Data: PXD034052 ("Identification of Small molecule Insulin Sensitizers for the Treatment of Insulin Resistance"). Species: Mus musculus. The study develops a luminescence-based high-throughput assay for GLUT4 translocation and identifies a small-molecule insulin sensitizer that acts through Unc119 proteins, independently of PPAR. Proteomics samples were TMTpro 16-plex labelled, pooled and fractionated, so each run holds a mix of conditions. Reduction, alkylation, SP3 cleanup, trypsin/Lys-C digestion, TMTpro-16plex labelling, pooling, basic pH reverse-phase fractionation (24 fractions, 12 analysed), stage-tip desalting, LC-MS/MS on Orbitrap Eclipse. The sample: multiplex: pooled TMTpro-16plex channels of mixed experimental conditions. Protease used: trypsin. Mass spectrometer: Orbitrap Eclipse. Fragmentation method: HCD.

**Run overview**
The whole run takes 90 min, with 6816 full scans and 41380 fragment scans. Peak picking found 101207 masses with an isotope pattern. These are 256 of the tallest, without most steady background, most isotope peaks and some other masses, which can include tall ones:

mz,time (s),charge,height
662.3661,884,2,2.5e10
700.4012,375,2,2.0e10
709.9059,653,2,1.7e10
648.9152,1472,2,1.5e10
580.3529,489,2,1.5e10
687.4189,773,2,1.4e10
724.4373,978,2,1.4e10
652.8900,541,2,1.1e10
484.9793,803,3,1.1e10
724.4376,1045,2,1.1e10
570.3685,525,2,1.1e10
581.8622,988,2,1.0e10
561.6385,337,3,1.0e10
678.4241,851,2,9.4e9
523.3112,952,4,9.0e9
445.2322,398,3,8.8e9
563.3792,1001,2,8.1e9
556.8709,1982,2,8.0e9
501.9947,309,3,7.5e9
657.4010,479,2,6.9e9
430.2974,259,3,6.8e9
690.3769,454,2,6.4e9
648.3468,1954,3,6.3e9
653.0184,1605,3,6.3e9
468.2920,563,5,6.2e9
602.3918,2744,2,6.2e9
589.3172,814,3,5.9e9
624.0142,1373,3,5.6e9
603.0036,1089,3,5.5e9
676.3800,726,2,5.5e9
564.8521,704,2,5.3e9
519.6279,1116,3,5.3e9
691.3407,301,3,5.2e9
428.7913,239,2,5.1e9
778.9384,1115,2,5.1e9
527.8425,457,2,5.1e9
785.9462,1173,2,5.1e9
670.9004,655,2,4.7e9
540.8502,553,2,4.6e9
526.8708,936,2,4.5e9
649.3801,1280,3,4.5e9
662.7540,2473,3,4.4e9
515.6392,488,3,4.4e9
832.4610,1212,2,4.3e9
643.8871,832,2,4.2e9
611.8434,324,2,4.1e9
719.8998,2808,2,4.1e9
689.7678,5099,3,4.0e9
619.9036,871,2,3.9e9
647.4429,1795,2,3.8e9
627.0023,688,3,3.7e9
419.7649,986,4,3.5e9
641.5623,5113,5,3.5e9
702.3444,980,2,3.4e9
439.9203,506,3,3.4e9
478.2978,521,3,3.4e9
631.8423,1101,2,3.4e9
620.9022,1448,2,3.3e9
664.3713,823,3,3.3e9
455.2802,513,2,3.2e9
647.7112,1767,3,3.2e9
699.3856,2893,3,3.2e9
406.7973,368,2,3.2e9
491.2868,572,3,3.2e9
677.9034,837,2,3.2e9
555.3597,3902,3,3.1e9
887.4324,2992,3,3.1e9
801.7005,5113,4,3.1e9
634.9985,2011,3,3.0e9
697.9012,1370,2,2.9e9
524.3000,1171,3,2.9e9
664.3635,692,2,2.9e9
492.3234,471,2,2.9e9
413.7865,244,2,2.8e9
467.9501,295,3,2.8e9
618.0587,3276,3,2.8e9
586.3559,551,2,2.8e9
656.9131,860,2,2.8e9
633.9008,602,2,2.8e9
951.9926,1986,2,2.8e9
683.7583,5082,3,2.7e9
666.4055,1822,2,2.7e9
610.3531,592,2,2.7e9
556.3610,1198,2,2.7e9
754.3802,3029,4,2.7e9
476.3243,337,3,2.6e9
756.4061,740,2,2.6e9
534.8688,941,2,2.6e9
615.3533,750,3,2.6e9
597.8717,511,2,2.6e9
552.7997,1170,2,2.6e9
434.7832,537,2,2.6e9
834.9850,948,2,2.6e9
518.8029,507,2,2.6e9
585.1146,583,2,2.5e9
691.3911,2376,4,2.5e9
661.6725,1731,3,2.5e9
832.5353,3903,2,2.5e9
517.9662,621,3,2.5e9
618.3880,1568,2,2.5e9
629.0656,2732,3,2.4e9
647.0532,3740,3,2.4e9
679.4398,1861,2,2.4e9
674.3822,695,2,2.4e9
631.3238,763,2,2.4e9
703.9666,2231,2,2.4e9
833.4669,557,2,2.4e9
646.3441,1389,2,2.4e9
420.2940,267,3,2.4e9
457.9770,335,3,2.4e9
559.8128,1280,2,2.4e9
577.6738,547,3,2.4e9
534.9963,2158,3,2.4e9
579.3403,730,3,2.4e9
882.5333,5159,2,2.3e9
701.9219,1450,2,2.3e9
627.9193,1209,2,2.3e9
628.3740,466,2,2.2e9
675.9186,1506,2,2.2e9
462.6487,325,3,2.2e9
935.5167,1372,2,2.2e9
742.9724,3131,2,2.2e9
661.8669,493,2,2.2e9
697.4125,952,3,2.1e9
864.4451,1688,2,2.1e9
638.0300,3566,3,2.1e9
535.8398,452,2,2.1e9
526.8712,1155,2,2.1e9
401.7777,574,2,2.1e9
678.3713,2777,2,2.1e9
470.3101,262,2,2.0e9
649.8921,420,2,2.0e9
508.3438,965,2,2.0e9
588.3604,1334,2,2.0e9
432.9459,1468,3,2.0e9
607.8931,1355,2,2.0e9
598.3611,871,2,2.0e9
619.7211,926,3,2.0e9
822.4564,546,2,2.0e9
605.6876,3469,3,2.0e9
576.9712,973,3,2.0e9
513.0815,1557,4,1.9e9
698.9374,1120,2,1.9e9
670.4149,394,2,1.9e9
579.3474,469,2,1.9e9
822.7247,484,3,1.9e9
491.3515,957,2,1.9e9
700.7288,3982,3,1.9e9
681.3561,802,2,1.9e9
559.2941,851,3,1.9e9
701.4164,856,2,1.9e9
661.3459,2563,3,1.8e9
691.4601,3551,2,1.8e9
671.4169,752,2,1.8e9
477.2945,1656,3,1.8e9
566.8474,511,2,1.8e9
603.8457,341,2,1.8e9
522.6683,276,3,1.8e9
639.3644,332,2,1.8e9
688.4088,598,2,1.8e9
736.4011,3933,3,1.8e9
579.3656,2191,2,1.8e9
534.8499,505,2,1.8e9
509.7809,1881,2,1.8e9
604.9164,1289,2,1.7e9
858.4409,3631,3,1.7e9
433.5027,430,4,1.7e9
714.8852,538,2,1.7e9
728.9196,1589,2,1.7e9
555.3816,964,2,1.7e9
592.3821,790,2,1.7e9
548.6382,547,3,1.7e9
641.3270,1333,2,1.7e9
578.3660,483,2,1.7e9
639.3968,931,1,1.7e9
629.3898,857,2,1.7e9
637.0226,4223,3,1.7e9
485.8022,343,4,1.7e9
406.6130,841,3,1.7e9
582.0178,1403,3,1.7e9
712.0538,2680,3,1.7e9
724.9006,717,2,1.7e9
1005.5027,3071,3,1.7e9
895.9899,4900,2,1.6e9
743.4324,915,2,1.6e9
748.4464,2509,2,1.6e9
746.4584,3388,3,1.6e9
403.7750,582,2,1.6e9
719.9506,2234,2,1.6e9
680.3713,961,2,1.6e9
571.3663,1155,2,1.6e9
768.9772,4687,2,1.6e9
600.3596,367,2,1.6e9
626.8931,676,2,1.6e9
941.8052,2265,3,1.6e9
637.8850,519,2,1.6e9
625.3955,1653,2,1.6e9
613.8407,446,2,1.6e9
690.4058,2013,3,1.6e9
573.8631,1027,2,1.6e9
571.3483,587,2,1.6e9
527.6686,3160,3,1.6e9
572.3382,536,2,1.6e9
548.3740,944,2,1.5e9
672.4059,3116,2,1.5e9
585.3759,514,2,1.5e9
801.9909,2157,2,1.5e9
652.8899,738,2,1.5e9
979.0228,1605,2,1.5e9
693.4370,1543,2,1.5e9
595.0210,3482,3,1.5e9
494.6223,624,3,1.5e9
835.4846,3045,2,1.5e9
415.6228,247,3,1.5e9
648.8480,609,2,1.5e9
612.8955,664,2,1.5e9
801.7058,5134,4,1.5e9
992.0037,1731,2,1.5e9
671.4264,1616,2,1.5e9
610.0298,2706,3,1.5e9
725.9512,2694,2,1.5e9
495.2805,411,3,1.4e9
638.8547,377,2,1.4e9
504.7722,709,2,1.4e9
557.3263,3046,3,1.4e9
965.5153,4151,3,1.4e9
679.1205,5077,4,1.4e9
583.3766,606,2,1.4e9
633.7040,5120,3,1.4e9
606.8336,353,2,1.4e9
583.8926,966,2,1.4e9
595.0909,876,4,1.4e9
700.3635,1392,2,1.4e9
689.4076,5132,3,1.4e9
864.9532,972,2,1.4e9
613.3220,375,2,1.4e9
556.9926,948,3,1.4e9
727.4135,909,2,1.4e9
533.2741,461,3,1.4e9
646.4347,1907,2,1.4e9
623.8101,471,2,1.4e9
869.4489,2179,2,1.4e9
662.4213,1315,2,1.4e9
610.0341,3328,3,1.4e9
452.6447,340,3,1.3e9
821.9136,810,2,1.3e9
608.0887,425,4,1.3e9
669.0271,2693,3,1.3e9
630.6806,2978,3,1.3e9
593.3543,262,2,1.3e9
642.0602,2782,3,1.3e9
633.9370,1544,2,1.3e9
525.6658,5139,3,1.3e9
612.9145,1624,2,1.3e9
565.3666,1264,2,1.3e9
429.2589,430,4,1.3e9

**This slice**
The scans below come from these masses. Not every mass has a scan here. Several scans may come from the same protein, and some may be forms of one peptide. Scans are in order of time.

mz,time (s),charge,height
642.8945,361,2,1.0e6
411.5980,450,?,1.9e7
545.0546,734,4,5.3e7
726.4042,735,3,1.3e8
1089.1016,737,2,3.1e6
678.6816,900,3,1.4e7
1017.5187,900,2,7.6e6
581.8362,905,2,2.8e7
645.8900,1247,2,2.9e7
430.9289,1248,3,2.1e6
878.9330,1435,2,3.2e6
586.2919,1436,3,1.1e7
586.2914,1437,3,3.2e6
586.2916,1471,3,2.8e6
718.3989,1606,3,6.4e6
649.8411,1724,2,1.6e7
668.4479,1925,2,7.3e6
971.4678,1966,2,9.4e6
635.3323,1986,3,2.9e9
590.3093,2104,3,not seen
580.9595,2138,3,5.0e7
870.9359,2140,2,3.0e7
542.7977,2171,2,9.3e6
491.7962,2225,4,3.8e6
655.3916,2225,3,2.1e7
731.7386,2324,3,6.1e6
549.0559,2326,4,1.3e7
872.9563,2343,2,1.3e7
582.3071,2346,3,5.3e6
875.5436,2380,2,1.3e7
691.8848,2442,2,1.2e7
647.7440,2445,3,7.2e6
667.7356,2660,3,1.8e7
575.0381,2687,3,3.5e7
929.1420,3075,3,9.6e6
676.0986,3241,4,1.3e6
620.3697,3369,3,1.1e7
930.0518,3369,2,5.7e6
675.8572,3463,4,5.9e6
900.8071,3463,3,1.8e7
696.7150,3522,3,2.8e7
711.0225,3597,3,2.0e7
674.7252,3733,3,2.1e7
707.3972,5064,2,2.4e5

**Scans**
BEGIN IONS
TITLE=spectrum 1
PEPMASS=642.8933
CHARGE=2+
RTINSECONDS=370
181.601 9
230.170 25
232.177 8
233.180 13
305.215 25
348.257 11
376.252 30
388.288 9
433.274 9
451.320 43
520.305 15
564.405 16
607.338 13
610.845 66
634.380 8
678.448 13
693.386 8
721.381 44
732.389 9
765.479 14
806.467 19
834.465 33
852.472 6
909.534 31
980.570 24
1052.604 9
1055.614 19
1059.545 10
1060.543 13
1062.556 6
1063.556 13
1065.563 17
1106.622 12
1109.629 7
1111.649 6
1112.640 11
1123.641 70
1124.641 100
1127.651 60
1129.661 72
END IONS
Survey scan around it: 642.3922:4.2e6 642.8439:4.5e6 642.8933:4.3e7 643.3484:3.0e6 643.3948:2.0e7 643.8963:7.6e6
Candidates:
* [+304.2071]-AGSSNLK[+304.2071], probability 99%
Protein: Aldehyde dehydrogenase, mitochondrial (Aldh2, P47738)
Peak assignments:
  305.215 cleaved tag
  348.257 a1
  376.252 b1
  433.274 b2
  451.320 y1
  520.305 b3
  564.405 y2
  607.338 b4
  634.380 precursor-NH3 2+
  678.448 y3
  693.386 a5
  721.381 b5
  765.479 y4
  806.467 a6
  834.465 b6
  909.534 y6

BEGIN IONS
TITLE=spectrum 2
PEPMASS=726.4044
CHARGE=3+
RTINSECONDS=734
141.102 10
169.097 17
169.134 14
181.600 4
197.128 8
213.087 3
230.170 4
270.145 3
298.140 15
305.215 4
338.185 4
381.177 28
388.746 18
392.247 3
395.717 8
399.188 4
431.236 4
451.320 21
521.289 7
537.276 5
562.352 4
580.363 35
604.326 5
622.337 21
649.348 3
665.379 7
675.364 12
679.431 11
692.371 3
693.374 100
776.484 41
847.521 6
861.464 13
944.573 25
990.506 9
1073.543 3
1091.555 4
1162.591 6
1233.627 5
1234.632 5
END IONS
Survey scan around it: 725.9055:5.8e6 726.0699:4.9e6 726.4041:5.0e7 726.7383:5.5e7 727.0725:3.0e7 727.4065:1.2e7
Candidates:
* [+304.2071]-SETAPAETAAPAPVEK[+304.2071], probability 99%
Protein: Histone H1.5 (H1-5, P43276)
Peak assignments:
  141.102 internal AP-CO
  169.097 internal AP
  169.134 internal PV-CO
  197.128 internal PV
  270.145 internal TAP
  298.140 internal PAE
  305.215 cleaved tag
  388.746 y4 2+
  392.247 b1
  399.188 internal ETAP
  451.320 y1
  521.289 b2
  562.352 y2-H2O
  580.363 y2
  604.326 b3-H2O
  622.337 b3
  665.379 a4
  675.364 b4-H2O
  679.431 y3
  693.374 b4
  776.484 y4
  847.521 y5
  861.464 b6
  944.573 y6
  990.506 b7
  1073.543 b8-H2O
  1091.555 b8
  1162.591 b9
  1233.627 b10
  1234.632 b10 isotope

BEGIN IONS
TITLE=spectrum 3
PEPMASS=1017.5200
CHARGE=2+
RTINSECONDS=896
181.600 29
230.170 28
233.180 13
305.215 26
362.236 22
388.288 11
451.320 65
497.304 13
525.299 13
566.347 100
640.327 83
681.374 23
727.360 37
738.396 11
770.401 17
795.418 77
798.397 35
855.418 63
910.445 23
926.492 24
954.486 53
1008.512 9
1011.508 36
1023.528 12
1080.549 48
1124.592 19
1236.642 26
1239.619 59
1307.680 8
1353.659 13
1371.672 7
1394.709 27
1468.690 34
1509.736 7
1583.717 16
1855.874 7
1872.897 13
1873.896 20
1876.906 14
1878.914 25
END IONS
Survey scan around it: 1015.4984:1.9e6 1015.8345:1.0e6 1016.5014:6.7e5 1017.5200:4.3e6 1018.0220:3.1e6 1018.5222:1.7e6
Candidates:
* [+304.2071]-GYDSAGVGLDGGN[+0.9840]DK[+304.2071], probability 99%
Protein: Glutamine--fructose-6-phosphate aminotransferase [isomerizing] 1 (Gfpt1, P47856)
Peak assignments:
  305.215 cleaved tag
  362.236 b1
  451.320 y1
  497.304 a2
  525.299 b2
  566.347 y2
  640.327 b3
  681.374 y3
  727.360 b4
  738.396 y4
  770.401 a5
  795.418 y5
  798.397 b5
  855.418 b6
  910.445 y6
  926.492 a7
  954.486 b7
  1008.512 precursor-H2O 2+
  1011.508 b8
  1023.528 y7
  1080.549 y8
  1124.592 b9
  1236.642 y10
  1239.619 b10
  1307.680 y11
  1353.659 b12
  1394.709 y12
  1468.690 b13
  1509.736 y13
  1583.717 b14

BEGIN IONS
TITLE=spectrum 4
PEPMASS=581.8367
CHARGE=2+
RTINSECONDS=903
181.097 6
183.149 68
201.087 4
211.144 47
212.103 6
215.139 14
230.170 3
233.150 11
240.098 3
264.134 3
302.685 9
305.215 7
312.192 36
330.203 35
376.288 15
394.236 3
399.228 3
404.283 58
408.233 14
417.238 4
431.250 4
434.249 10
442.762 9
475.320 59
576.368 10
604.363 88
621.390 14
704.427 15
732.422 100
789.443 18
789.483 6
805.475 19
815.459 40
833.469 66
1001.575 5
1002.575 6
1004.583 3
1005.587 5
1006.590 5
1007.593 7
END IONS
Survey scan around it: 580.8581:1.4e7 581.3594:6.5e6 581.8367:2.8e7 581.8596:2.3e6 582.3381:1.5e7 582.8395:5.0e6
Candidates:
* [+304.2071]-VAEQTPLT, probability 99%
Protein: Aldehyde dehydrogenase, mitochondrial (Aldh2, P47738)
Peak assignments:
  183.149 internal PL-CO
  201.087 internal AE
  211.144 internal PL
  215.139 y2-H2O
  233.150 y2
  305.215 cleaved tag
  312.192 y3-H2O
  330.203 y3
  376.288 a1
  404.283 b1
  431.250 y4
  475.320 b2
  576.368 a3
  604.363 b3
  704.427 a4
  732.422 b4
  805.475 a5
  815.459 b5-H2O
  833.469 b5

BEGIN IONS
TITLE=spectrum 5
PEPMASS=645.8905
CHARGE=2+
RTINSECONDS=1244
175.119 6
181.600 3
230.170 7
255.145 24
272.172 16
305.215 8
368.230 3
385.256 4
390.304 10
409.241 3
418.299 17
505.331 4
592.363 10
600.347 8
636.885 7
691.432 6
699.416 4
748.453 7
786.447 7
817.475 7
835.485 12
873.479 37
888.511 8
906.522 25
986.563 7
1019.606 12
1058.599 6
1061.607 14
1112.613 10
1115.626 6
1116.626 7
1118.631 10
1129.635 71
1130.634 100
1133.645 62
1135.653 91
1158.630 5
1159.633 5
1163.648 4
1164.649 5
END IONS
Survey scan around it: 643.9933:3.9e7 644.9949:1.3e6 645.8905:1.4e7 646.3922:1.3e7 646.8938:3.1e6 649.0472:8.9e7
Candidates:
* [+304.2071]-ISSVGSALPR, probability 99%
Protein: Type 2 phosphatidylinositol 4,5-bisphosphate 4-phosphatase (Pip4p2, Q9CZX7)
Peak assignments:
  175.119 y1
  255.145 y2-NH3
  272.172 y2
  305.215 cleaved tag
  368.230 y3-NH3
  385.256 y3
  390.304 a1
  418.299 b1
  505.331 b2
  592.363 b3
  600.347 y6
  636.885 precursor-H2O 2+
  691.432 b4
  699.416 y7
  748.453 b5
  786.447 y8
  817.475 b6-H2O
  835.485 b6
  873.479 y9
  888.511 b7-H2O
  906.522 b7
  1019.606 b8

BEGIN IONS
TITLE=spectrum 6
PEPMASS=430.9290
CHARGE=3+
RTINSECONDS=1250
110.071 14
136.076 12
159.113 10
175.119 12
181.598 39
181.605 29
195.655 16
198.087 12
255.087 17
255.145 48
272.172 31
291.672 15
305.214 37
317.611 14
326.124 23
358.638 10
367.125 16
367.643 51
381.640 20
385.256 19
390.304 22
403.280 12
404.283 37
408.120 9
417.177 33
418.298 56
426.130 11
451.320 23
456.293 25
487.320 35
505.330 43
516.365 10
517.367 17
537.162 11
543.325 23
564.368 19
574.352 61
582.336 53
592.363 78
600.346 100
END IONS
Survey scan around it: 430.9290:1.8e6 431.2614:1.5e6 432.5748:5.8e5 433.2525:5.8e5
Same neutral mass as scan 5, at another charge and at about the same time. The peaks in common include scan 5's b1, b2, b3, y1, y2, y3 and y6.
Candidates:
* [+304.2071]-ISSVGSALPR, probability 99%
Protein: Type 2 phosphatidylinositol 4,5-bisphosphate 4-phosphatase (Pip4p2, Q9CZX7)
Peak assignments:
  175.119 y1
  255.145 y2-NH3
  272.172 y2
  291.672 y6-H2O 2+
  305.214 cleaved tag
  385.256 y3
  390.304 a1
  418.298 b1
  456.293 y4
  487.320 b2-H2O
  505.330 b2
  543.325 y5
  564.368 a3
  574.352 b3-H2O
  582.336 y6-H2O
  592.363 b3
  600.346 y6

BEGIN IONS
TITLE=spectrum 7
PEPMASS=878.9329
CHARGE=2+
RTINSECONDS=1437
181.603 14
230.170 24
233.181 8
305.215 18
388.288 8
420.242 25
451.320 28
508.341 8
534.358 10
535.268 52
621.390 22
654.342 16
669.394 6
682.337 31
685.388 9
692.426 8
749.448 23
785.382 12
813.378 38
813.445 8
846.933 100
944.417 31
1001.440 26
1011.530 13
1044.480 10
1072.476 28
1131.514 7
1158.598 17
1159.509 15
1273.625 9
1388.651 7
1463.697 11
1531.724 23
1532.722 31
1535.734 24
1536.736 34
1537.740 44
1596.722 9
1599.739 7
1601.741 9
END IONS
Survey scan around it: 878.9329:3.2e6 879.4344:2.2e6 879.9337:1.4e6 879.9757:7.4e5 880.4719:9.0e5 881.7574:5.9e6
Candidates:
* [+304.2071]-DDFMMGASM[+15.9949]K[+304.2071], probability 99%
Protein: RRP15-like protein (Rrp15, Q9CYX7)
Peak assignments:
  305.215 cleaved tag
  420.242 b1
  451.320 y1
  534.358 y2-CH4SO
  535.268 b2
  621.390 y3-CH4SO
  654.342 a3
  682.337 b3
  685.388 y3
  692.426 y4-CH4SO
  749.448 y5-CH4SO
  785.382 a4
  813.378 b4
  813.445 y5
  846.933 precursor-CH4SO 2+
  944.417 b5
  1001.440 b6
  1011.530 y7-CH4SO
  1044.480 a7
  1072.476 b7
  1131.514 a8
  1158.598 y8-CH4SO
  1159.509 b8
  1273.625 y9-CH4SO

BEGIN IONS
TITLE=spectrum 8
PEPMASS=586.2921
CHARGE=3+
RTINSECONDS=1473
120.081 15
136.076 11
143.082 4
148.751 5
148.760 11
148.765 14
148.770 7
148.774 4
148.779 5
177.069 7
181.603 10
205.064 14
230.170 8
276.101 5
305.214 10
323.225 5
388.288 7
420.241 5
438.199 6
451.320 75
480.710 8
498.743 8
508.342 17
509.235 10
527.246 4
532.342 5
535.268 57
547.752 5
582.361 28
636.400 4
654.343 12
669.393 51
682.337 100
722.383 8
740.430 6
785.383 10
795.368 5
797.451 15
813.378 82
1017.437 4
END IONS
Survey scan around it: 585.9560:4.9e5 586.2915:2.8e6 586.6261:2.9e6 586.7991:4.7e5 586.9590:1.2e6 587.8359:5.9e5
The same neutral mass as scan 7, at another charge. A modification may sit on another residue here, which would move the fragments between the two sites. The peaks in common include scan 7's b1, b2, b3, b4 and y1.
Candidates:
* [+304.2071]-DDFMM[+15.9949]GASMK[+304.2071], probability 99%
Protein: RRP15-like protein (Rrp15, Q9CYX7)
Peak assignments:
  120.081 F immonium
  177.069 internal M[+15.9949]G-CO
  205.064 internal M[+15.9949]G
  276.101 internal M[+15.9949]GA
  305.214 cleaved tag
  420.241 b1
  451.320 y1
  535.268 b2
  582.361 y2
  654.343 a3
  669.393 y3
  682.337 b3
  740.430 y4
  785.383 a4
  795.368 b4-H2O
  797.451 y5
  813.378 b4
  1017.437 b6

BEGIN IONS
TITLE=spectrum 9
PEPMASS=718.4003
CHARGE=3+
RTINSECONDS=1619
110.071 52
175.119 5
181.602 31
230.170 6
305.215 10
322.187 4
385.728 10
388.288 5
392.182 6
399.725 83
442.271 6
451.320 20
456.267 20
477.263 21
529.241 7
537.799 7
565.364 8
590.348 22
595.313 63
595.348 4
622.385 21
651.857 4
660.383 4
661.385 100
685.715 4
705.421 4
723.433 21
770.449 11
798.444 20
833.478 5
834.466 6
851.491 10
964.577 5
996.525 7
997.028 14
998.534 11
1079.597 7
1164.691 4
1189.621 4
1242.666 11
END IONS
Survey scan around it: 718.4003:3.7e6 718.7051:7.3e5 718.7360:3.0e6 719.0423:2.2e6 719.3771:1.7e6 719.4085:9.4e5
Candidates:
* [+304.2071]-GDIAHIYDIQTGNK[+304.2071], probability 99%
Protein: DDB1- and CUL4-associated factor 1 (Dcaf1, Q80TR8)
Peak assignments:
  110.071 H immonium
  305.215 cleaved tag
  322.187 internal IAH
  392.182 internal IYD
  399.725 b5 2+
  451.320 y1
  456.267 b6 2+
  477.263 b2
  529.241 internal HIYD
  537.799 b7 2+
  565.364 y2
  590.348 b3
  595.313 b8 2+
  622.385 y3
  651.857 b9 2+
  661.385 b4
  705.421 y4-H2O
  723.433 y4
  770.449 a5
  798.444 b5
  833.478 y5-H2O
  834.466 y5-NH3
  851.491 y5
  964.577 y6
  1079.597 y7
  1189.621 b8
  1242.666 y8

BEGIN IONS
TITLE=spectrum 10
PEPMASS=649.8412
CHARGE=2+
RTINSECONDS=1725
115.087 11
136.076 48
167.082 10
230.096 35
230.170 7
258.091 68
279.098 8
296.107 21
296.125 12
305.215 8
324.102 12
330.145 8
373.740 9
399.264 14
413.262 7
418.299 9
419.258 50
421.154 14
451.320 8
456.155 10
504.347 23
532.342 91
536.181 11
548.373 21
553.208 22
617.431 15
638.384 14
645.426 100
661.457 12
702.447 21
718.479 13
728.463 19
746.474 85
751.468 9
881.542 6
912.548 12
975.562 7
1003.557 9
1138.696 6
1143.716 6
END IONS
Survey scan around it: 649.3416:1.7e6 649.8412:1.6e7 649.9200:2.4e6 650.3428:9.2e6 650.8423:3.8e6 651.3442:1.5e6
Candidates:
* [+304.2071]-NLLTPC[+57.0215]YN, probability 99%
Protein: Beta-hexosaminidase subunit beta (Hexb, P20060)
Peak assignments:
  136.076 Y immonium
  230.096 internal PC[+57.0215]-CO
  258.091 internal PC[+57.0215]
  279.098 y2-NH3
  296.107 internal C[+57.0215]Y-CO
  296.125 y2
  305.215 cleaved tag
  324.102 internal C[+57.0215]Y
  419.258 b1
  421.154 internal PC[+57.0215]Y
  456.155 y3
  504.347 a2
  532.342 b2
  536.181 y4-NH3
  553.208 y4
  617.431 a3
  645.426 b3
  718.479 a4
  728.463 b4-H2O
  746.474 b4
  975.562 a6
  1003.557 b6

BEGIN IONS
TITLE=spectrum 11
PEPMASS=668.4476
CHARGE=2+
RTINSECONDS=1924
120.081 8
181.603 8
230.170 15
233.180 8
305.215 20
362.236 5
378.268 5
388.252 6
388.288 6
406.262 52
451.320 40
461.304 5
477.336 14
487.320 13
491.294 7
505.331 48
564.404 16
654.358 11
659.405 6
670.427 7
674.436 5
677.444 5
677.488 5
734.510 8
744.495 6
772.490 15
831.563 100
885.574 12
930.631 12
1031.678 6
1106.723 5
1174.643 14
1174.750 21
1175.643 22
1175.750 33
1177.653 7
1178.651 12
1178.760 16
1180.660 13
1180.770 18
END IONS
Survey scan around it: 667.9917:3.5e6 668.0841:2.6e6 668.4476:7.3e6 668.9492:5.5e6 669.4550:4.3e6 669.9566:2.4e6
Candidates:
* [+304.2071]-TVPGLLK[+304.2071], probability 99%
Protein: Myeloid-associated differentiation marker (Myadm, O35682)
Peak assignments:
  305.215 cleaved tag
  378.268 a1
  406.262 b1
  451.320 y1
  477.336 a2
  487.320 b2-H2O
  505.331 b2
  564.404 y2
  659.405 b4
  677.488 y3
  734.510 y4
  744.495 a5
  772.490 b5
  831.563 y5
  885.574 b6
  930.631 y6

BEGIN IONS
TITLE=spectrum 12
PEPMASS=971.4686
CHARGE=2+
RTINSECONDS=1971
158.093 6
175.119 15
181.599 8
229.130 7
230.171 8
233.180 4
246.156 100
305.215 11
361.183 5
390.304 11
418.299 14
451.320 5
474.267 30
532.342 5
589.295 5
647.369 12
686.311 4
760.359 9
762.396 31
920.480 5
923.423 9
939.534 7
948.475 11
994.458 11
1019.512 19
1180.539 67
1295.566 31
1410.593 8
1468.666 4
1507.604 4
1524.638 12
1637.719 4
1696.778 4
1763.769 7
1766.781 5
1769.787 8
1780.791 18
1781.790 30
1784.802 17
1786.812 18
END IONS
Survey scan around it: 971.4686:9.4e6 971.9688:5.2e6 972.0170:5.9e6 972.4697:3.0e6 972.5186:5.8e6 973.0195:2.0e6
Candidates:
* [+304.2071]-LNDDWAYGNDLDAR, probability 99%
Protein: Striatin-interacting protein 1 (Strip1, Q8C079)
Peak assignments:
  158.093 y1-NH3
  175.119 y1
  229.130 y2-NH3
  246.156 y2
  305.215 cleaved tag
  361.183 y3
  390.304 a1
  418.299 b1
  474.267 y4
  532.342 b2
  589.295 y5
  647.369 b3
  686.311 y6-NH3
  760.359 y7
  762.396 b4
  920.480 a5
  923.423 y8
  948.475 b5
  994.458 y9
  1019.512 b6
  1180.539 y10
  1295.566 y11
  1410.593 y12
  1468.666 b10
  1507.604 y13-NH3
  1524.638 y13
  1696.778 b12

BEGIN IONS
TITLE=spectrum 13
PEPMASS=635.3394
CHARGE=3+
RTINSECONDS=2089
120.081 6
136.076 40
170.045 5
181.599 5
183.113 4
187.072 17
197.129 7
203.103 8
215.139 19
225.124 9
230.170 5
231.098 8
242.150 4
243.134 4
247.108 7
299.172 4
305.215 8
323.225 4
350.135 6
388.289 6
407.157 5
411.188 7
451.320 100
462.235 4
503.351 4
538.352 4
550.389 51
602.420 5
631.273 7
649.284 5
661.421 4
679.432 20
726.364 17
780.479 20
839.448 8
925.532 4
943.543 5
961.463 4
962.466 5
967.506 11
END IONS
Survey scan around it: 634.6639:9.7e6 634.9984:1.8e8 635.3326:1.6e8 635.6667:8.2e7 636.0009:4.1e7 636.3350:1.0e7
Candidates:
* ELGEYGLQAYTEVK[+304.2071], probability 99%
Protein: Aldehyde dehydrogenase, mitochondrial (Aldh2, P47738)
Peak assignments:
  136.076 Y immonium
  187.072 internal GE
  203.103 internal TE-CO
  215.139 a2
  225.124 b2-H2O
  231.098 internal TE
  242.150 internal LQ
  243.134 b2
  299.172 internal GLQ
  305.215 cleaved tag
  350.135 internal GEY
  407.157 internal GEYG
  411.188 b4-H2O
  451.320 y1
  462.235 internal YGLQ
  550.389 y2
  631.273 b6-H2O
  649.284 b6
  661.421 y3-H2O
  679.432 y3
  780.479 y4
  925.532 y5-H2O
  943.543 y5
  961.463 b9

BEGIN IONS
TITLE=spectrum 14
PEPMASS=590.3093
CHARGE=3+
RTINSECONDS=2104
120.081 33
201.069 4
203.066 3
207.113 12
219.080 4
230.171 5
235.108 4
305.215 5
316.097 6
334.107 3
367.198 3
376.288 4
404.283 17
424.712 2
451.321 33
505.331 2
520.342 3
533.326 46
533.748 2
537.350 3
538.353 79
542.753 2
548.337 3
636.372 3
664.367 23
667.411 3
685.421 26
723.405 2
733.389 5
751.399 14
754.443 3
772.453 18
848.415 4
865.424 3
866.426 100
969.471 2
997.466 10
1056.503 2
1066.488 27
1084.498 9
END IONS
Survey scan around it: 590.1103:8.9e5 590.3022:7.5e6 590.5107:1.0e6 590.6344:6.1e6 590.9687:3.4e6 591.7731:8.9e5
Candidates:
* [+304.2071]-VEMSDMSFSK[+304.2071], probability 99%
Protein: Beta-2-microglobulin (B2m, P01887)
Peak assignments:
  120.081 F immonium
  201.069 internal MS-H2O
  203.066 internal SD
  207.113 internal SF-CO
  219.080 internal MS
  235.108 internal SF
  305.215 cleaved tag
  316.097 internal MSD-H2O
  334.107 internal MSD
  376.288 a1
  404.283 b1
  451.321 y1
  505.331 a2
  520.342 y2-H2O
  533.326 b2
  538.353 y2
  636.372 a3
  664.367 b3
  667.411 y3-H2O
  685.421 y3
  723.405 a4
  733.389 b4-H2O
  751.399 b4
  754.443 y4-H2O
  772.453 y4
  848.415 b5-H2O
  866.426 b5
  969.471 a6
  997.466 b6
  1056.503 a7
  1066.488 b7-H2O
  1084.498 b7

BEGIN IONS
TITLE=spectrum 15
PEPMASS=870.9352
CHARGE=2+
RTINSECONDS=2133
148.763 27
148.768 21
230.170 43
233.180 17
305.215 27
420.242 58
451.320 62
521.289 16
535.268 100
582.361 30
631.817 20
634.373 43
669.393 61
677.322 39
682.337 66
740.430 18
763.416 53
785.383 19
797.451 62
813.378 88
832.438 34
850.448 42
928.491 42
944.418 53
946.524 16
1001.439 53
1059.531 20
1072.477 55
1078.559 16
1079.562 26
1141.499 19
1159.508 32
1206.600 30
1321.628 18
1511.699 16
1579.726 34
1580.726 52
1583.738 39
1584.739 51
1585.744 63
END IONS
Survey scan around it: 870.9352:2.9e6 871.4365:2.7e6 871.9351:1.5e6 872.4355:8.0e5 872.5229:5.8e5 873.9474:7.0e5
Compared with scan 7, the neutral mass is about 16.00 Da lighter. The peaks in common include that scan's b2, b3, b4, b5, b6, b7, b8 and y1. Shifted by that mass: that scan's y3 to 669.393, y5 to 797.451.
Candidates:
* [+304.2071]-DDFMMGASMK[+304.2071], probability 99%
Protein: RRP15-like protein (Rrp15, Q9CYX7)
Peak assignments:
  305.215 cleaved tag
  420.242 b1
  451.320 y1
  535.268 b2
  582.361 y2
  669.393 y3
  682.337 b3
  740.430 y4
  785.383 a4
  797.451 y5
  813.378 b4
  928.491 y6
  944.418 b5
  1001.439 b6
  1059.531 y7
  1072.477 b7
  1141.499 b8-H2O
  1159.508 b8
  1206.600 y8
  1321.628 y9

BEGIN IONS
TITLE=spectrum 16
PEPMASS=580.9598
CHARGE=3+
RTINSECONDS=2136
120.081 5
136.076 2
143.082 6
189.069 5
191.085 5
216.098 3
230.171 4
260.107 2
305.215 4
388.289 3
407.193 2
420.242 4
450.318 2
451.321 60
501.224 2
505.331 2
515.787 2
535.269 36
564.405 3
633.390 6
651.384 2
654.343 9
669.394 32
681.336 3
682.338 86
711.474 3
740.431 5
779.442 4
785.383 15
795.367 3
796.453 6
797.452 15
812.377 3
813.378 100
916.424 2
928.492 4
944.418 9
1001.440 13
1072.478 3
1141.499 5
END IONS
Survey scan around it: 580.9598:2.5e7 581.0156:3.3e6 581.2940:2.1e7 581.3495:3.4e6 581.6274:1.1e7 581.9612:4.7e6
Same neutral mass as scan 15, at another charge and at about the same time. Shared peaks include that scan's b5, b6, b7, y1, y3, y4, y5 and y6.
Candidates:
* [+304.2071]-DDFMMGASMK[+304.2071], probability 99%
Protein: RRP15-like protein (Rrp15, Q9CYX7)
Peak assignments:
  120.081 F immonium
  189.069 internal MG
  216.098 internal GAS
  260.107 internal MGA
  305.215 cleaved tag
  420.242 b1
  451.321 y1
  535.269 b2
  651.384 y3-H2O
  654.343 a3
  669.394 y3
  682.338 b3
  740.431 y4
  779.442 y5-H2O
  785.383 a4
  795.367 b4-H2O
  797.452 y5
  813.378 b4
  916.424 a5
  928.492 y6
  944.418 b5
  1001.440 b6
  1072.478 b7
  1141.499 b8-H2O

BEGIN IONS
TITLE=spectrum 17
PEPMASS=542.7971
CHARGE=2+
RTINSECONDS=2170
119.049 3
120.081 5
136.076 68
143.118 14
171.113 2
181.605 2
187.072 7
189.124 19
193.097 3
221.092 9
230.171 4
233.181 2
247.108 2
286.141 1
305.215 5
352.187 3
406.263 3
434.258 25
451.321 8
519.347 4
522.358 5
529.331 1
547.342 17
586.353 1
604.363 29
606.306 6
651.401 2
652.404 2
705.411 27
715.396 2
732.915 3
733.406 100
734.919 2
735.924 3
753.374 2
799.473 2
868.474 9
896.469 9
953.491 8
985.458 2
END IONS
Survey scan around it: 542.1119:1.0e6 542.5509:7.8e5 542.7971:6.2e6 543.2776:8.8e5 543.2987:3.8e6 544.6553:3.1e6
Candidates:
* [+304.2071]-ELGEYGL, probability 99%
Protein: Aldehyde dehydrogenase, mitochondrial (Aldh2, P47738)
Peak assignments:
  136.076 Y immonium
  171.113 y2-H2O
  187.072 internal GE
  189.124 y2
  193.097 internal YG-CO
  221.092 internal YG
  305.215 cleaved tag
  352.187 y3
  406.263 a1
  434.258 b1
  519.347 a2
  529.331 b2-H2O
  547.342 b2
  586.353 b3-H2O
  604.363 b3
  705.411 a4
  715.396 b4-H2O
  733.406 b4
  868.474 a5
  896.469 b5
  953.491 b6

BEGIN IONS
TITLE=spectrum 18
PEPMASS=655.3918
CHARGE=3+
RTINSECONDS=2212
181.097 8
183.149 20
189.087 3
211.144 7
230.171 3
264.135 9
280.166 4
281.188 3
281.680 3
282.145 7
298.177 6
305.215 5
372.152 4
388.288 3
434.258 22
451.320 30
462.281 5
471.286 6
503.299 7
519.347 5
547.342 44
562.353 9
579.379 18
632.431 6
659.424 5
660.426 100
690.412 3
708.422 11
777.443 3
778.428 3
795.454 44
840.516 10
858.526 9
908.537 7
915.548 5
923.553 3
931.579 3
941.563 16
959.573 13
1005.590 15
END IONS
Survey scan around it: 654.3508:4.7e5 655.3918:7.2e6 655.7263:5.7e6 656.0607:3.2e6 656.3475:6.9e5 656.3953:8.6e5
Candidates:
* [+304.2071]-EILPTTPISEQK[+304.2071], probability 99%
Protein: Small ribosomal subunit protein uS3 (Rps3, P62908)
Peak assignments:
  183.149 internal LP-CO
  211.144 internal LP
  280.166 internal PIS-H2O
  281.680 y2-NH3 2+
  298.177 internal PIS
  305.215 cleaved tag
  434.258 b1
  451.320 y1
  503.299 y6 2+
  519.347 a2
  547.342 b2
  562.353 y2-NH3
  579.379 y2
  632.431 a3
  660.426 b3
  690.412 y3-H2O
  708.422 y3
  777.443 y4-H2O
  778.428 y4-NH3
  795.454 y4
  840.516 b5-H2O
  858.526 b5
  908.537 y5
  931.579 a6
  941.563 b6-H2O
  959.573 b6
  1005.590 y6

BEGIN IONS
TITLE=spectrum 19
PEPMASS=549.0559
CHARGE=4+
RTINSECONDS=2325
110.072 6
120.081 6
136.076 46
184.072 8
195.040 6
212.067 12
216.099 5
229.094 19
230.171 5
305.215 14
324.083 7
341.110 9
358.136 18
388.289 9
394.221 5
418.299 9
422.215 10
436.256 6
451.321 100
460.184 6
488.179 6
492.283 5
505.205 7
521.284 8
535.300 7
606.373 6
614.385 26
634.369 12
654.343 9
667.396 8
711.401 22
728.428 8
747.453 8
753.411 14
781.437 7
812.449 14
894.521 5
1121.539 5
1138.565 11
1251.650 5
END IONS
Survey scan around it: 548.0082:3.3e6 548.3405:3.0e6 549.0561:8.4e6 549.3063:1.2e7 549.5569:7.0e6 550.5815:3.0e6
Candidates:
* NNEFIVIHNGIITNYK[+304.2071], probability 99%
Protein: Glutamine--fructose-6-phosphate aminotransferase [isomerizing] 1 (Gfpt1, P47856)
Peak assignments:
  110.072 H immonium
  120.081 F immonium
  136.076 Y immonium
  212.067 b2-NH3
  216.099 internal TN
  229.094 b2
  305.215 cleaved tag
  341.110 b3-NH3
  358.136 b3
  422.215 internal IHNG
  451.321 y1
  488.179 b4-NH3
  505.205 b4
  614.385 y2
  711.401 y3-NH3
  728.428 y3
  812.449 y4-NH3
  1121.539 b10-NH3
  1138.565 b10
  1251.650 b11

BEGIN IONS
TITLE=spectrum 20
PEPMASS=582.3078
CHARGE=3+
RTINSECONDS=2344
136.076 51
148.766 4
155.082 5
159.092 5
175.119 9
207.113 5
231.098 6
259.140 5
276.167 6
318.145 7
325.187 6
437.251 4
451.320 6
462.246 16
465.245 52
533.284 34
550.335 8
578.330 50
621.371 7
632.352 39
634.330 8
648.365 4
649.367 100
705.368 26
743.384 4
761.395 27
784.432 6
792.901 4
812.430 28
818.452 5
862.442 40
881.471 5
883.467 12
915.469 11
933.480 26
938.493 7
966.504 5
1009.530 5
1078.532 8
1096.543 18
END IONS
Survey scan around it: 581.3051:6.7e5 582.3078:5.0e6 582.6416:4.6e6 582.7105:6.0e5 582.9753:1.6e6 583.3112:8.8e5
Candidates:
* [+304.2071]-C[+57.0215]LAYATEVAWTR, probability 99%
Protein: Myeloid-associated differentiation marker (Myadm, O35682)
Peak assignments:
  136.076 Y immonium
  159.092 W immonium
  175.119 y1
  231.098 internal TE
  259.140 y2-NH3
  276.167 y2
  437.251 a1
  462.246 y3
  465.245 b1
  533.284 y4
  550.335 a2
  578.330 b2
  621.371 a3
  632.352 y5
  649.367 b3
  743.384 y6-H2O
  761.395 y6
  784.432 a4
  812.430 b4
  862.442 y7
  883.467 b5
  915.469 y8-H2O
  933.480 y8
  966.504 b6-H2O
  1078.532 y9-H2O
  1096.543 y9

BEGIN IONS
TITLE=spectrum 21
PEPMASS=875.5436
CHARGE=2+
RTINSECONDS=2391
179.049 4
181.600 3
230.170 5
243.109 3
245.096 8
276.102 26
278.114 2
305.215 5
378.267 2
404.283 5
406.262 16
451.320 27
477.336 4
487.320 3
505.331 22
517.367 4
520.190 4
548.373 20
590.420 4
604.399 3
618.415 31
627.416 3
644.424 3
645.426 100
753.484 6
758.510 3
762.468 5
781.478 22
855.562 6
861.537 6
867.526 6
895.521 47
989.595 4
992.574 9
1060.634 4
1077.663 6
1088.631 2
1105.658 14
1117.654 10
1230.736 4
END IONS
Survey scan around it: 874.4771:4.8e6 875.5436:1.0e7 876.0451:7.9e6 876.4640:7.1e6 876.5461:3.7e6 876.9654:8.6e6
Candidates:
* [+304.2071]-TVLYNPLPPK[+304.2071], probability 99%
Protein: U3 small nucleolar RNA-associated protein 4 homolog (Utp4, Q8R2N2)
Peak assignments:
  278.114 internal YN
  305.215 cleaved tag
  378.267 a1
  406.262 b1
  451.320 y1
  477.336 a2
  487.320 b2-H2O
  505.331 b2
  548.373 y2
  590.420 a3
  618.415 b3
  627.416 y3-H2O
  645.426 y3
  753.484 a4
  758.510 y4
  781.478 b4
  855.562 y5
  867.526 a5
  895.521 b5
  992.574 b6
  1077.663 a7
  1088.631 b7-NH3
  1105.658 b7

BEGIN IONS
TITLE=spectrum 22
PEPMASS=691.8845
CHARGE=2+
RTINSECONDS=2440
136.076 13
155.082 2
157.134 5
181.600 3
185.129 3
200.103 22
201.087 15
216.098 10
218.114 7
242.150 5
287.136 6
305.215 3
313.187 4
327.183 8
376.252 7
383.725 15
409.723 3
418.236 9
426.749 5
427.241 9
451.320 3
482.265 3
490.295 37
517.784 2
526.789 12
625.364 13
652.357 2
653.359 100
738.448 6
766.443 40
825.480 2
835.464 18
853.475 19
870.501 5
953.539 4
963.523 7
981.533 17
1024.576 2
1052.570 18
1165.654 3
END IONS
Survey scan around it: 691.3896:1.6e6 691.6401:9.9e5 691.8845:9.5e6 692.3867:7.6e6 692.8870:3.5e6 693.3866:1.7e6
Candidates:
* [+304.2071]-ANYLSQALQA, probability 99%
Protein: Aldehyde dehydrogenase, mitochondrial (Aldh2, P47738)
Peak assignments:
  136.076 Y immonium
  157.134 internal AL-CO
  185.129 internal AL
  200.103 y2-H2O
  201.087 y2-NH3
  216.098 internal SQ
  218.114 y2
  242.150 internal LQ
  287.136 internal SQA
  305.215 cleaved tag
  313.187 y3-H2O
  376.252 b1
  490.295 b2
  625.364 a3
  653.359 b3
  738.448 a4
  766.443 b4
  825.480 a5
  835.464 b5-H2O
  853.475 b5
  953.539 a6
  963.523 b6-H2O
  981.533 b6
  1024.576 a7
  1052.570 b7
  1165.654 b8

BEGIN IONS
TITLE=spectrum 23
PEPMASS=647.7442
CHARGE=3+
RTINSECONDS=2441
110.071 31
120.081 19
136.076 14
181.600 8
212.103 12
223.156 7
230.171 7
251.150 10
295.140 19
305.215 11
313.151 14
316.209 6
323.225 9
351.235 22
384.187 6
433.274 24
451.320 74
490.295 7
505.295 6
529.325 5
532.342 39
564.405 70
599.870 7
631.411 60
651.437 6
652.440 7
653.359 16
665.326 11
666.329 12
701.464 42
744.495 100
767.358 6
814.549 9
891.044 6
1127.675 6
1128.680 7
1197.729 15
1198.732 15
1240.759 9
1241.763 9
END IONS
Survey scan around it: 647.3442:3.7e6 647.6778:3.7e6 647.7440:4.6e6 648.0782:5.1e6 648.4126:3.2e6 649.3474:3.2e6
Candidates:
* [+304.2071]-QVVLPNTALHLK[+304.2071], probability 99%
Protein: Major vault protein (Mvp, Q9EQK5)
Peak assignments:
  110.071 H immonium
  212.103 internal PN
  223.156 internal LH-CO
  251.150 internal LH
  295.140 internal PNT-H2O
  305.215 cleaved tag
  313.151 internal PNT
  351.235 y3 2+
  384.187 internal PNTA
  433.274 b1
  451.320 y1
  532.342 b2
  564.405 y2
  631.411 b3
  701.464 y3
  744.495 b4
  814.549 y4
  1127.675 b8
  1128.680 b8 isotope
  1197.729 y8
  1198.732 y8 isotope
  1240.759 b9
  1241.763 b9 isotope

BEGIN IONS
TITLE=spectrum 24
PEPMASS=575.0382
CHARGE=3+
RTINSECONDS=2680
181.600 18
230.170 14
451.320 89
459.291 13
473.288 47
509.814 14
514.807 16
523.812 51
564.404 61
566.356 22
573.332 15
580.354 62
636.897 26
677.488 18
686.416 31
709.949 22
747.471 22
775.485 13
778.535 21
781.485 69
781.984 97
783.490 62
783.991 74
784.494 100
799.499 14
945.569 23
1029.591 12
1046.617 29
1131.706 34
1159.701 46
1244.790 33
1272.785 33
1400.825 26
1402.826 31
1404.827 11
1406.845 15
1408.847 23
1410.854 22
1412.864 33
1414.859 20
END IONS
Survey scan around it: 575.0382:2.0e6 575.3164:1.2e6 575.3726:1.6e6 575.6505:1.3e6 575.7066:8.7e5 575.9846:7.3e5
Candidates:
* [+304.2071]-REILETLIK[+304.2071], probability 99%
Protein: Glutamine--fructose-6-phosphate aminotransferase [isomerizing] 1 (Gfpt1, P47856)
Peak assignments:
  451.320 y1
  473.288 b5 2+
  514.807 b6-H2O 2+
  523.812 b6 2+
  564.404 y2
  573.332 b2-NH3
  580.354 b7 2+
  636.897 b8 2+
  677.488 y3
  686.416 b3-NH3
  778.535 y4
  799.499 b4-NH3
  945.569 b5
  1029.591 b6-NH3
  1046.617 b6
  1131.706 a7
  1159.701 b7
  1244.790 y8-H2O
  1272.785 b8

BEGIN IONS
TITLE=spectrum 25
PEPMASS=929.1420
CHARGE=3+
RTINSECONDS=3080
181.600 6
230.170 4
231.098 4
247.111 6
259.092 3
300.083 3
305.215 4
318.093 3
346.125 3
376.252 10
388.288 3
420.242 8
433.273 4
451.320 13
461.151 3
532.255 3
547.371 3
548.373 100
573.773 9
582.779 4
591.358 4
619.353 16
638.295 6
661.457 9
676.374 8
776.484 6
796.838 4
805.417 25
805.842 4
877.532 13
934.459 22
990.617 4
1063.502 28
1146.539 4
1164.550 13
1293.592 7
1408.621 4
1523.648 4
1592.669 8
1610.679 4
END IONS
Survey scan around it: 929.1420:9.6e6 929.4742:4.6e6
Candidates:
* [+304.2071]-AGWGEEETEDDSLAITDIPK[+304.2071] with an M+1 precursor, probability 90%
Peak assignments:
  231.098 internal ET
  259.092 internal EE
  300.083 internal DDS-H2O
  305.215 cleaved tag
  318.093 internal DDS
  346.125 internal TED
  376.252 b1
  433.273 b2
  451.320 y1
  461.151 internal TEDD
  548.373 y2
  591.358 a3
  619.353 b3
  661.457 y3
  676.374 b4
  776.484 y4
  805.417 b5
  877.532 y5
  934.459 b6
  990.617 y6
  1063.502 b7
  1146.539 b8-H2O
  1164.550 b8
  1293.592 b9
  1408.621 b10
  1523.648 b11
  1592.669 b12-H2O
  1610.679 b12

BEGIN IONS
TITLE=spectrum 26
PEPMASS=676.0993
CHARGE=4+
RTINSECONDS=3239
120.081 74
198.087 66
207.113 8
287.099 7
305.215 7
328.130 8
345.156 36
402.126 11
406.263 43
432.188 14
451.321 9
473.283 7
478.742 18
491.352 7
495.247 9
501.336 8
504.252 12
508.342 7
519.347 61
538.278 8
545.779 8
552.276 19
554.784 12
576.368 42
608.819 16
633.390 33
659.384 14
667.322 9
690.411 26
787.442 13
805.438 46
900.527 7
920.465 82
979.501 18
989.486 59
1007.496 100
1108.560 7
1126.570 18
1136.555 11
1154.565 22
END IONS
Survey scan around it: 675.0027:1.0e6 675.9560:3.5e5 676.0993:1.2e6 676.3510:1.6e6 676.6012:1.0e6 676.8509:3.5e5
Candidates:
* [+304.2071]-THSNPDFLPVDNC[+57.0215]LQSVLGQR, probability 90%
Protein: Striatin-interacting protein 1 (Strip1, Q8C079)
Peak assignments:
  120.081 F immonium
  305.215 cleaved tag
  406.263 b1
  473.283 y4
  478.742 b6 2+
  552.276 b7 2+
  608.819 b8 2+
  659.384 y6
  787.442 y7
  900.527 y8
  979.501 y17 2+

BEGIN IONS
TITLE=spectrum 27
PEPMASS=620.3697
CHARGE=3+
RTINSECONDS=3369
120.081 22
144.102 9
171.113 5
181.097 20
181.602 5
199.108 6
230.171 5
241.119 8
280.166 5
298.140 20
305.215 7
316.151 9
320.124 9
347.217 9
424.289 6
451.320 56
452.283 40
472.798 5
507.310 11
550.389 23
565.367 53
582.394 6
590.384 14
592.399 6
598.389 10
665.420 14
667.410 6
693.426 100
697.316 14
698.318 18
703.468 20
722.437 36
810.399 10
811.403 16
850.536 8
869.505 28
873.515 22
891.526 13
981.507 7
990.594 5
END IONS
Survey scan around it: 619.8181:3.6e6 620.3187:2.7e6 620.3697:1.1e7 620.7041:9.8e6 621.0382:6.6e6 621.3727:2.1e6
Candidates:
* [+304.2071]-FIQPTVFGDVK[+304.2071], probability 99%
Protein: Aldehyde dehydrogenase, mitochondrial (Aldh2, P47738)
Peak assignments:
  120.081 F immonium
  171.113 internal PT-CO
  181.097 internal PT-H2O
  199.108 internal PT
  305.215 cleaved tag
  320.124 internal FGD
  424.289 a1
  451.320 y1
  452.283 b1
  550.389 y2
  565.367 b2
  665.420 y3
  693.426 b3
  722.437 y4
  869.505 y5
  873.515 b5-H2O
  891.526 b5
  990.594 b6

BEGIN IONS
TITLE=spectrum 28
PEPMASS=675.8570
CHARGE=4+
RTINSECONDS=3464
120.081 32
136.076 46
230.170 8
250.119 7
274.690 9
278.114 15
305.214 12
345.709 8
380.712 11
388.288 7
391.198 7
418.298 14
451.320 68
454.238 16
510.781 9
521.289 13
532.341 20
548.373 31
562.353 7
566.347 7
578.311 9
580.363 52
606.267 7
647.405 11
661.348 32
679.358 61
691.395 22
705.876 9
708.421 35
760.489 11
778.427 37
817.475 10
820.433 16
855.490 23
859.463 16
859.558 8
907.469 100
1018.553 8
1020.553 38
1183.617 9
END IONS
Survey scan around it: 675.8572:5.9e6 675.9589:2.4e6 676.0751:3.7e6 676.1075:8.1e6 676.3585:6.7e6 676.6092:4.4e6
Candidates:
* [+304.2071]-TDGTVEIYNLSANYFQEK[+304.2071], probability 99%
Protein: U3 small nucleolar RNA-associated protein 4 homolog (Utp4, Q8R2N2)
Peak assignments:
  120.081 F immonium
  136.076 Y immonium
  250.119 internal YN-CO
  278.114 internal YN
  305.214 cleaved tag
  345.709 y3-H2O 2+
  391.198 internal IYN
  451.320 y1
  521.289 b2
  562.353 y2-H2O
  578.311 b3
  580.363 y2
  661.348 b4-H2O
  679.358 b4
  691.395 y3-NH3
  708.421 y3
  778.427 b5
  855.490 y4
  907.469 b6
  1018.553 y5
  1020.553 b7
  1183.617 b8

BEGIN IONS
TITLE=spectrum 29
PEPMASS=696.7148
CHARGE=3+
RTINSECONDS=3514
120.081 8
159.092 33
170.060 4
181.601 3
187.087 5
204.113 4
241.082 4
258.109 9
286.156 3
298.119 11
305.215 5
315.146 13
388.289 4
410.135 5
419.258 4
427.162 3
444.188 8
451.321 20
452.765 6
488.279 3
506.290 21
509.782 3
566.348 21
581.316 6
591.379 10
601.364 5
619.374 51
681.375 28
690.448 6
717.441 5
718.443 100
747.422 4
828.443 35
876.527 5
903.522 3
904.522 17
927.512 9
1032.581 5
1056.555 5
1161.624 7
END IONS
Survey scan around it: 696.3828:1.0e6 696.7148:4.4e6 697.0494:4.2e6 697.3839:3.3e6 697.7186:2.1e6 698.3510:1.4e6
Candidates:
* [+304.2071]-NSIVWQEVFDDK[+304.2071], probability 99%
Protein: Beta-hexosaminidase subunit beta (Hexb, P20060)
Peak assignments:
  120.081 F immonium
  159.092 W immonium
  258.109 internal QE
  286.156 internal VW
  305.215 cleaved tag
  315.146 internal WQ
  419.258 b1
  444.188 internal WQE
  451.321 y1
  488.279 b2-H2O
  506.290 b2
  566.348 y2
  591.379 a3
  601.364 b3-H2O
  619.374 b3
  681.375 y3
  690.448 a4
  718.443 b4
  828.443 y4
  876.527 a5
  904.522 b5
  927.512 y5
  1032.581 b6
  1056.555 y6
  1161.624 b7

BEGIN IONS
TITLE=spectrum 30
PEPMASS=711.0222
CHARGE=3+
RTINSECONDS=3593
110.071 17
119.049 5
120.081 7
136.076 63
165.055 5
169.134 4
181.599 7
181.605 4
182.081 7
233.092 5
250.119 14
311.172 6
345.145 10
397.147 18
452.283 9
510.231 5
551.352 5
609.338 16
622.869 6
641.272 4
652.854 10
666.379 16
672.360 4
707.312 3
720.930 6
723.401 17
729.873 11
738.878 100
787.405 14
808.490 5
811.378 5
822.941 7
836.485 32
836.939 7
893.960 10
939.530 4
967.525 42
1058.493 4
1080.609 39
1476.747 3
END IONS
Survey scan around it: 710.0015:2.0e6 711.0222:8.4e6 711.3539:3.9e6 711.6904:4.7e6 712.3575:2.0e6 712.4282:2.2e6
Candidates:
* [+304.2071]-FVDGLMIHSGDPVNYY, probability 99%
Protein: Small ribosomal subunit protein uS3 (Rps3, P62908)
Peak assignments:
  110.071 H immonium
  120.081 F immonium
  136.076 Y immonium
  182.081 y1
  311.172 internal PVN
  345.145 y2
  397.147 internal HSGD
  452.283 b1
  551.352 b2
  609.338 b8 2+
  652.854 b9 2+
  666.379 b3
  672.360 b10-H2O 2+
  723.401 b4
  729.873 b11-H2O 2+
  738.878 b11 2+
  787.405 b12 2+
  808.490 a5
  836.485 b5
  836.939 b13 2+
  893.960 b14 2+
  939.530 a6
  967.525 b6
  1080.609 b7
  1476.747 b11

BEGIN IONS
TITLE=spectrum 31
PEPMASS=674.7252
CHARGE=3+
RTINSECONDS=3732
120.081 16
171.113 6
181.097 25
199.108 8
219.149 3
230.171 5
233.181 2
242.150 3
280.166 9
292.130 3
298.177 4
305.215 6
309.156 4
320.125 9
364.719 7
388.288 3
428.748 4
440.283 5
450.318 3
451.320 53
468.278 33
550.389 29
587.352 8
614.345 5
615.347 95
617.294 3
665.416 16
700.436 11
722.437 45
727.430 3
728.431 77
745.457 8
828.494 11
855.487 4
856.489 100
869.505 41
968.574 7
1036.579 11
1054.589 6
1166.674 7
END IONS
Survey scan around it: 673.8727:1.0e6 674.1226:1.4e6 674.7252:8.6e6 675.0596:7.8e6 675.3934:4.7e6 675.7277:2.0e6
Compared with scan 27, the neutral mass is about 163.07 Da heavier. Recurring here: scan 27's y1, y2, y3, y4 and y5. Moved by the same mass: scan 27's b1 to 615.347 (b2 here), b2 to 728.431 (b3 here), b3 to 856.489 (b4 here), b5 to 1054.589 (b6 here).
Candidates:
* [+304.2071]-YFIQPTVFGDVK[+304.2071], probability 99%
Protein: Aldehyde dehydrogenase, mitochondrial (Aldh2, P47738)
Peak assignments:
  120.081 F immonium
  171.113 internal PT-CO
  181.097 internal PT-H2O
  199.108 internal PT
  242.150 internal IQ
  280.166 internal PTV-H2O
  298.177 internal PTV
  305.215 cleaved tag
  320.125 internal FGD
  440.283 a1
  451.320 y1
  468.278 b1
  550.389 y2
  587.352 a2
  615.347 b2
  617.294 internal PTVFGD
  665.416 y3
  700.436 a3
  722.437 y4
  728.431 b3
  828.494 a4
  856.489 b4
  869.505 y5
  968.574 y6
  1036.579 b6-H2O
  1054.589 b6
  1166.674 y8

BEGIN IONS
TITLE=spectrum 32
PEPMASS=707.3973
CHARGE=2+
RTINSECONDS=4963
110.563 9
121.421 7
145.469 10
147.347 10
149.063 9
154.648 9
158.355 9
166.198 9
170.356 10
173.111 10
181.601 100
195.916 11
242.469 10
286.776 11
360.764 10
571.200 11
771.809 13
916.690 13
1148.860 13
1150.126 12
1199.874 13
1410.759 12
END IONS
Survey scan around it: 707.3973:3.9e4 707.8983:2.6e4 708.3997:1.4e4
Candidates: unknown

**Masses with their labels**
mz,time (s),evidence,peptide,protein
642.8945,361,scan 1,[+304.2071]-AGSSNLK[+304.2071],Aldh2
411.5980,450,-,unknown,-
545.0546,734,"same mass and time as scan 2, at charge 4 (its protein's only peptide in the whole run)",[+304.2071]-SETAPAETAAPAPVEK[+304.2071],H1-5 (rests on one peptide)
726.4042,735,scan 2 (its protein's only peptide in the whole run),[+304.2071]-SETAPAETAAPAPVEK[+304.2071],H1-5 (rests on one peptide)
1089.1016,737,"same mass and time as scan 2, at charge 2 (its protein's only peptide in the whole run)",[+304.2071]-SETAPAETAAPAPVEK[+304.2071],H1-5 (rests on one peptide)
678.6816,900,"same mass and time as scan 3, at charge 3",[+304.2071]-GYDSAGVGLDGGN[+0.9840]DK[+304.2071],Gfpt1
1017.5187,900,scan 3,[+304.2071]-GYDSAGVGLDGGN[+0.9840]DK[+304.2071],Gfpt1
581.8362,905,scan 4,[+304.2071]-VAEQTPLT,Aldh2
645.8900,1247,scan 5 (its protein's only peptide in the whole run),[+304.2071]-ISSVGSALPR,Pip4p2 (rests on one peptide)
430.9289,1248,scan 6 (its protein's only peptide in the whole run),[+304.2071]-ISSVGSALPR,Pip4p2 (rests on one peptide)
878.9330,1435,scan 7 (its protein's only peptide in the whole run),[+304.2071]-DDFMMGASM[+15.9949]K[+304.2071],Rrp15 (rests on one peptide)
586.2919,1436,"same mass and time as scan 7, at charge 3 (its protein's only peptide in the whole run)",[+304.2071]-DDFMMGASM[+15.9949]K[+304.2071],Rrp15 (rests on one peptide)
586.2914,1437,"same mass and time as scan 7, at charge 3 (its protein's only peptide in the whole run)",[+304.2071]-DDFMMGASM[+15.9949]K[+304.2071],Rrp15 (rests on one peptide)
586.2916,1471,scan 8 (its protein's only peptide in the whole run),[+304.2071]-DDFMM[+15.9949]GASMK[+304.2071],Rrp15 (rests on one peptide)
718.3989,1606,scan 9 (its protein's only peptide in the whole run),[+304.2071]-GDIAHIYDIQTGNK[+304.2071],Dcaf1 (rests on one peptide)
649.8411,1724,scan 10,[+304.2071]-NLLTPC[+57.0215]YN,Hexb
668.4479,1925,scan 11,[+304.2071]-TVPGLLK[+304.2071],Myadm
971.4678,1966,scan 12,[+304.2071]-LNDDWAYGNDLDAR,Strip1
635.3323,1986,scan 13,ELGEYGLQAYTEVK[+304.2071],Aldh2
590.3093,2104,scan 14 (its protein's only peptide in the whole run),[+304.2071]-VEMSDMSFSK[+304.2071],B2m (rests on one peptide)
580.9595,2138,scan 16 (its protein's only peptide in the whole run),[+304.2071]-DDFMMGASMK[+304.2071],Rrp15 (rests on one peptide)
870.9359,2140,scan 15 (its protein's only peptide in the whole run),[+304.2071]-DDFMMGASMK[+304.2071],Rrp15 (rests on one peptide)
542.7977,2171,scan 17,[+304.2071]-ELGEYGL,Aldh2
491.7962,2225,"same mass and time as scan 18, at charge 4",[+304.2071]-EILPTTPISEQK[+304.2071],Rps3
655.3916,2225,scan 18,[+304.2071]-EILPTTPISEQK[+304.2071],Rps3
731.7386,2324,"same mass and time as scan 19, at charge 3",NNEFIVIHNGIITNYK[+304.2071],Gfpt1
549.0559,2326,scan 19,NNEFIVIHNGIITNYK[+304.2071],Gfpt1
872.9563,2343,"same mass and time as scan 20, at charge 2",[+304.2071]-C[+57.0215]LAYATEVAWTR,Myadm
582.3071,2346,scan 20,[+304.2071]-C[+57.0215]LAYATEVAWTR,Myadm
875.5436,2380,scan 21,[+304.2071]-TVLYNPLPPK[+304.2071],Utp4
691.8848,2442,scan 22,[+304.2071]-ANYLSQALQA,Aldh2
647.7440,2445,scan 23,[+304.2071]-QVVLPNTALHLK[+304.2071],Mvp
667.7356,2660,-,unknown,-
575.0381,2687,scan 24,[+304.2071]-REILETLIK[+304.2071],Gfpt1
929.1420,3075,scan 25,[+304.2071]-AGWGEEETEDDSLAITDIPK[+304.2071] with an M+1 precursor,-
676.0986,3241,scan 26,[+304.2071]-THSNPDFLPVDNC[+57.0215]LQSVLGQR,Strip1
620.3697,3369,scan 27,[+304.2071]-FIQPTVFGDVK[+304.2071],Aldh2
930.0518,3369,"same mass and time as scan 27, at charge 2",[+304.2071]-FIQPTVFGDVK[+304.2071],Aldh2
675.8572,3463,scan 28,[+304.2071]-TDGTVEIYNLSANYFQEK[+304.2071],Utp4
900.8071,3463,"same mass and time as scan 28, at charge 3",[+304.2071]-TDGTVEIYNLSANYFQEK[+304.2071],Utp4
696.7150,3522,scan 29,[+304.2071]-NSIVWQEVFDDK[+304.2071],Hexb
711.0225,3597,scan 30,[+304.2071]-FVDGLMIHSGDPVNYY,Rps3
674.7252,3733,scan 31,[+304.2071]-YFIQPTVFGDVK[+304.2071],Aldh2
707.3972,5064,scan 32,unknown,-

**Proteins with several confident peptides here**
- Scans 1, 4, 13, 17, 22, 27 and 31: 7 peptides of Aldehyde dehydrogenase, mitochondrial (Aldh2, P47738). These scans cover residues 212-219, 276-282, 398-409, 458-467 and 495-508 of its 519 residues.
- Scans 3, 19 and 24: 3 peptides of Glutamine--fructose-6-phosphate aminotransferase [isomerizing] 1 (Gfpt1, P47856). These scans cover residues 17-25, 34-48 and 115-130 of its 697 residues.
- Scans 10 and 29: 2 peptides of Beta-hexosaminidase subunit beta (Hexb, P20060). These scans cover residues 283-290 and 380-391 of its 536 residues.
- Scans 11 and 20: 2 peptides of Myeloid-associated differentiation marker (Myadm, O35682). These scans cover residues 142-153 and 165-171 of its 320 residues.
- Scans 12 and 26: 2 peptides of Striatin-interacting protein 1 (Strip1, Q8C079). These scans cover residues 747-760 and 786-806 of its 837 residues.
- Scans 18 and 30: 2 peptides of Small ribosomal subunit protein uS3 (Rps3, P62908). These scans cover residues 152-167 and 216-227 of its 243 residues.
- Scans 21 and 28: 2 peptides of U3 small nucleolar RNA-associated protein 4 homolog (Utp4, Q8R2N2). These scans cover residues 36-53 and 618-627 of its 686 residues.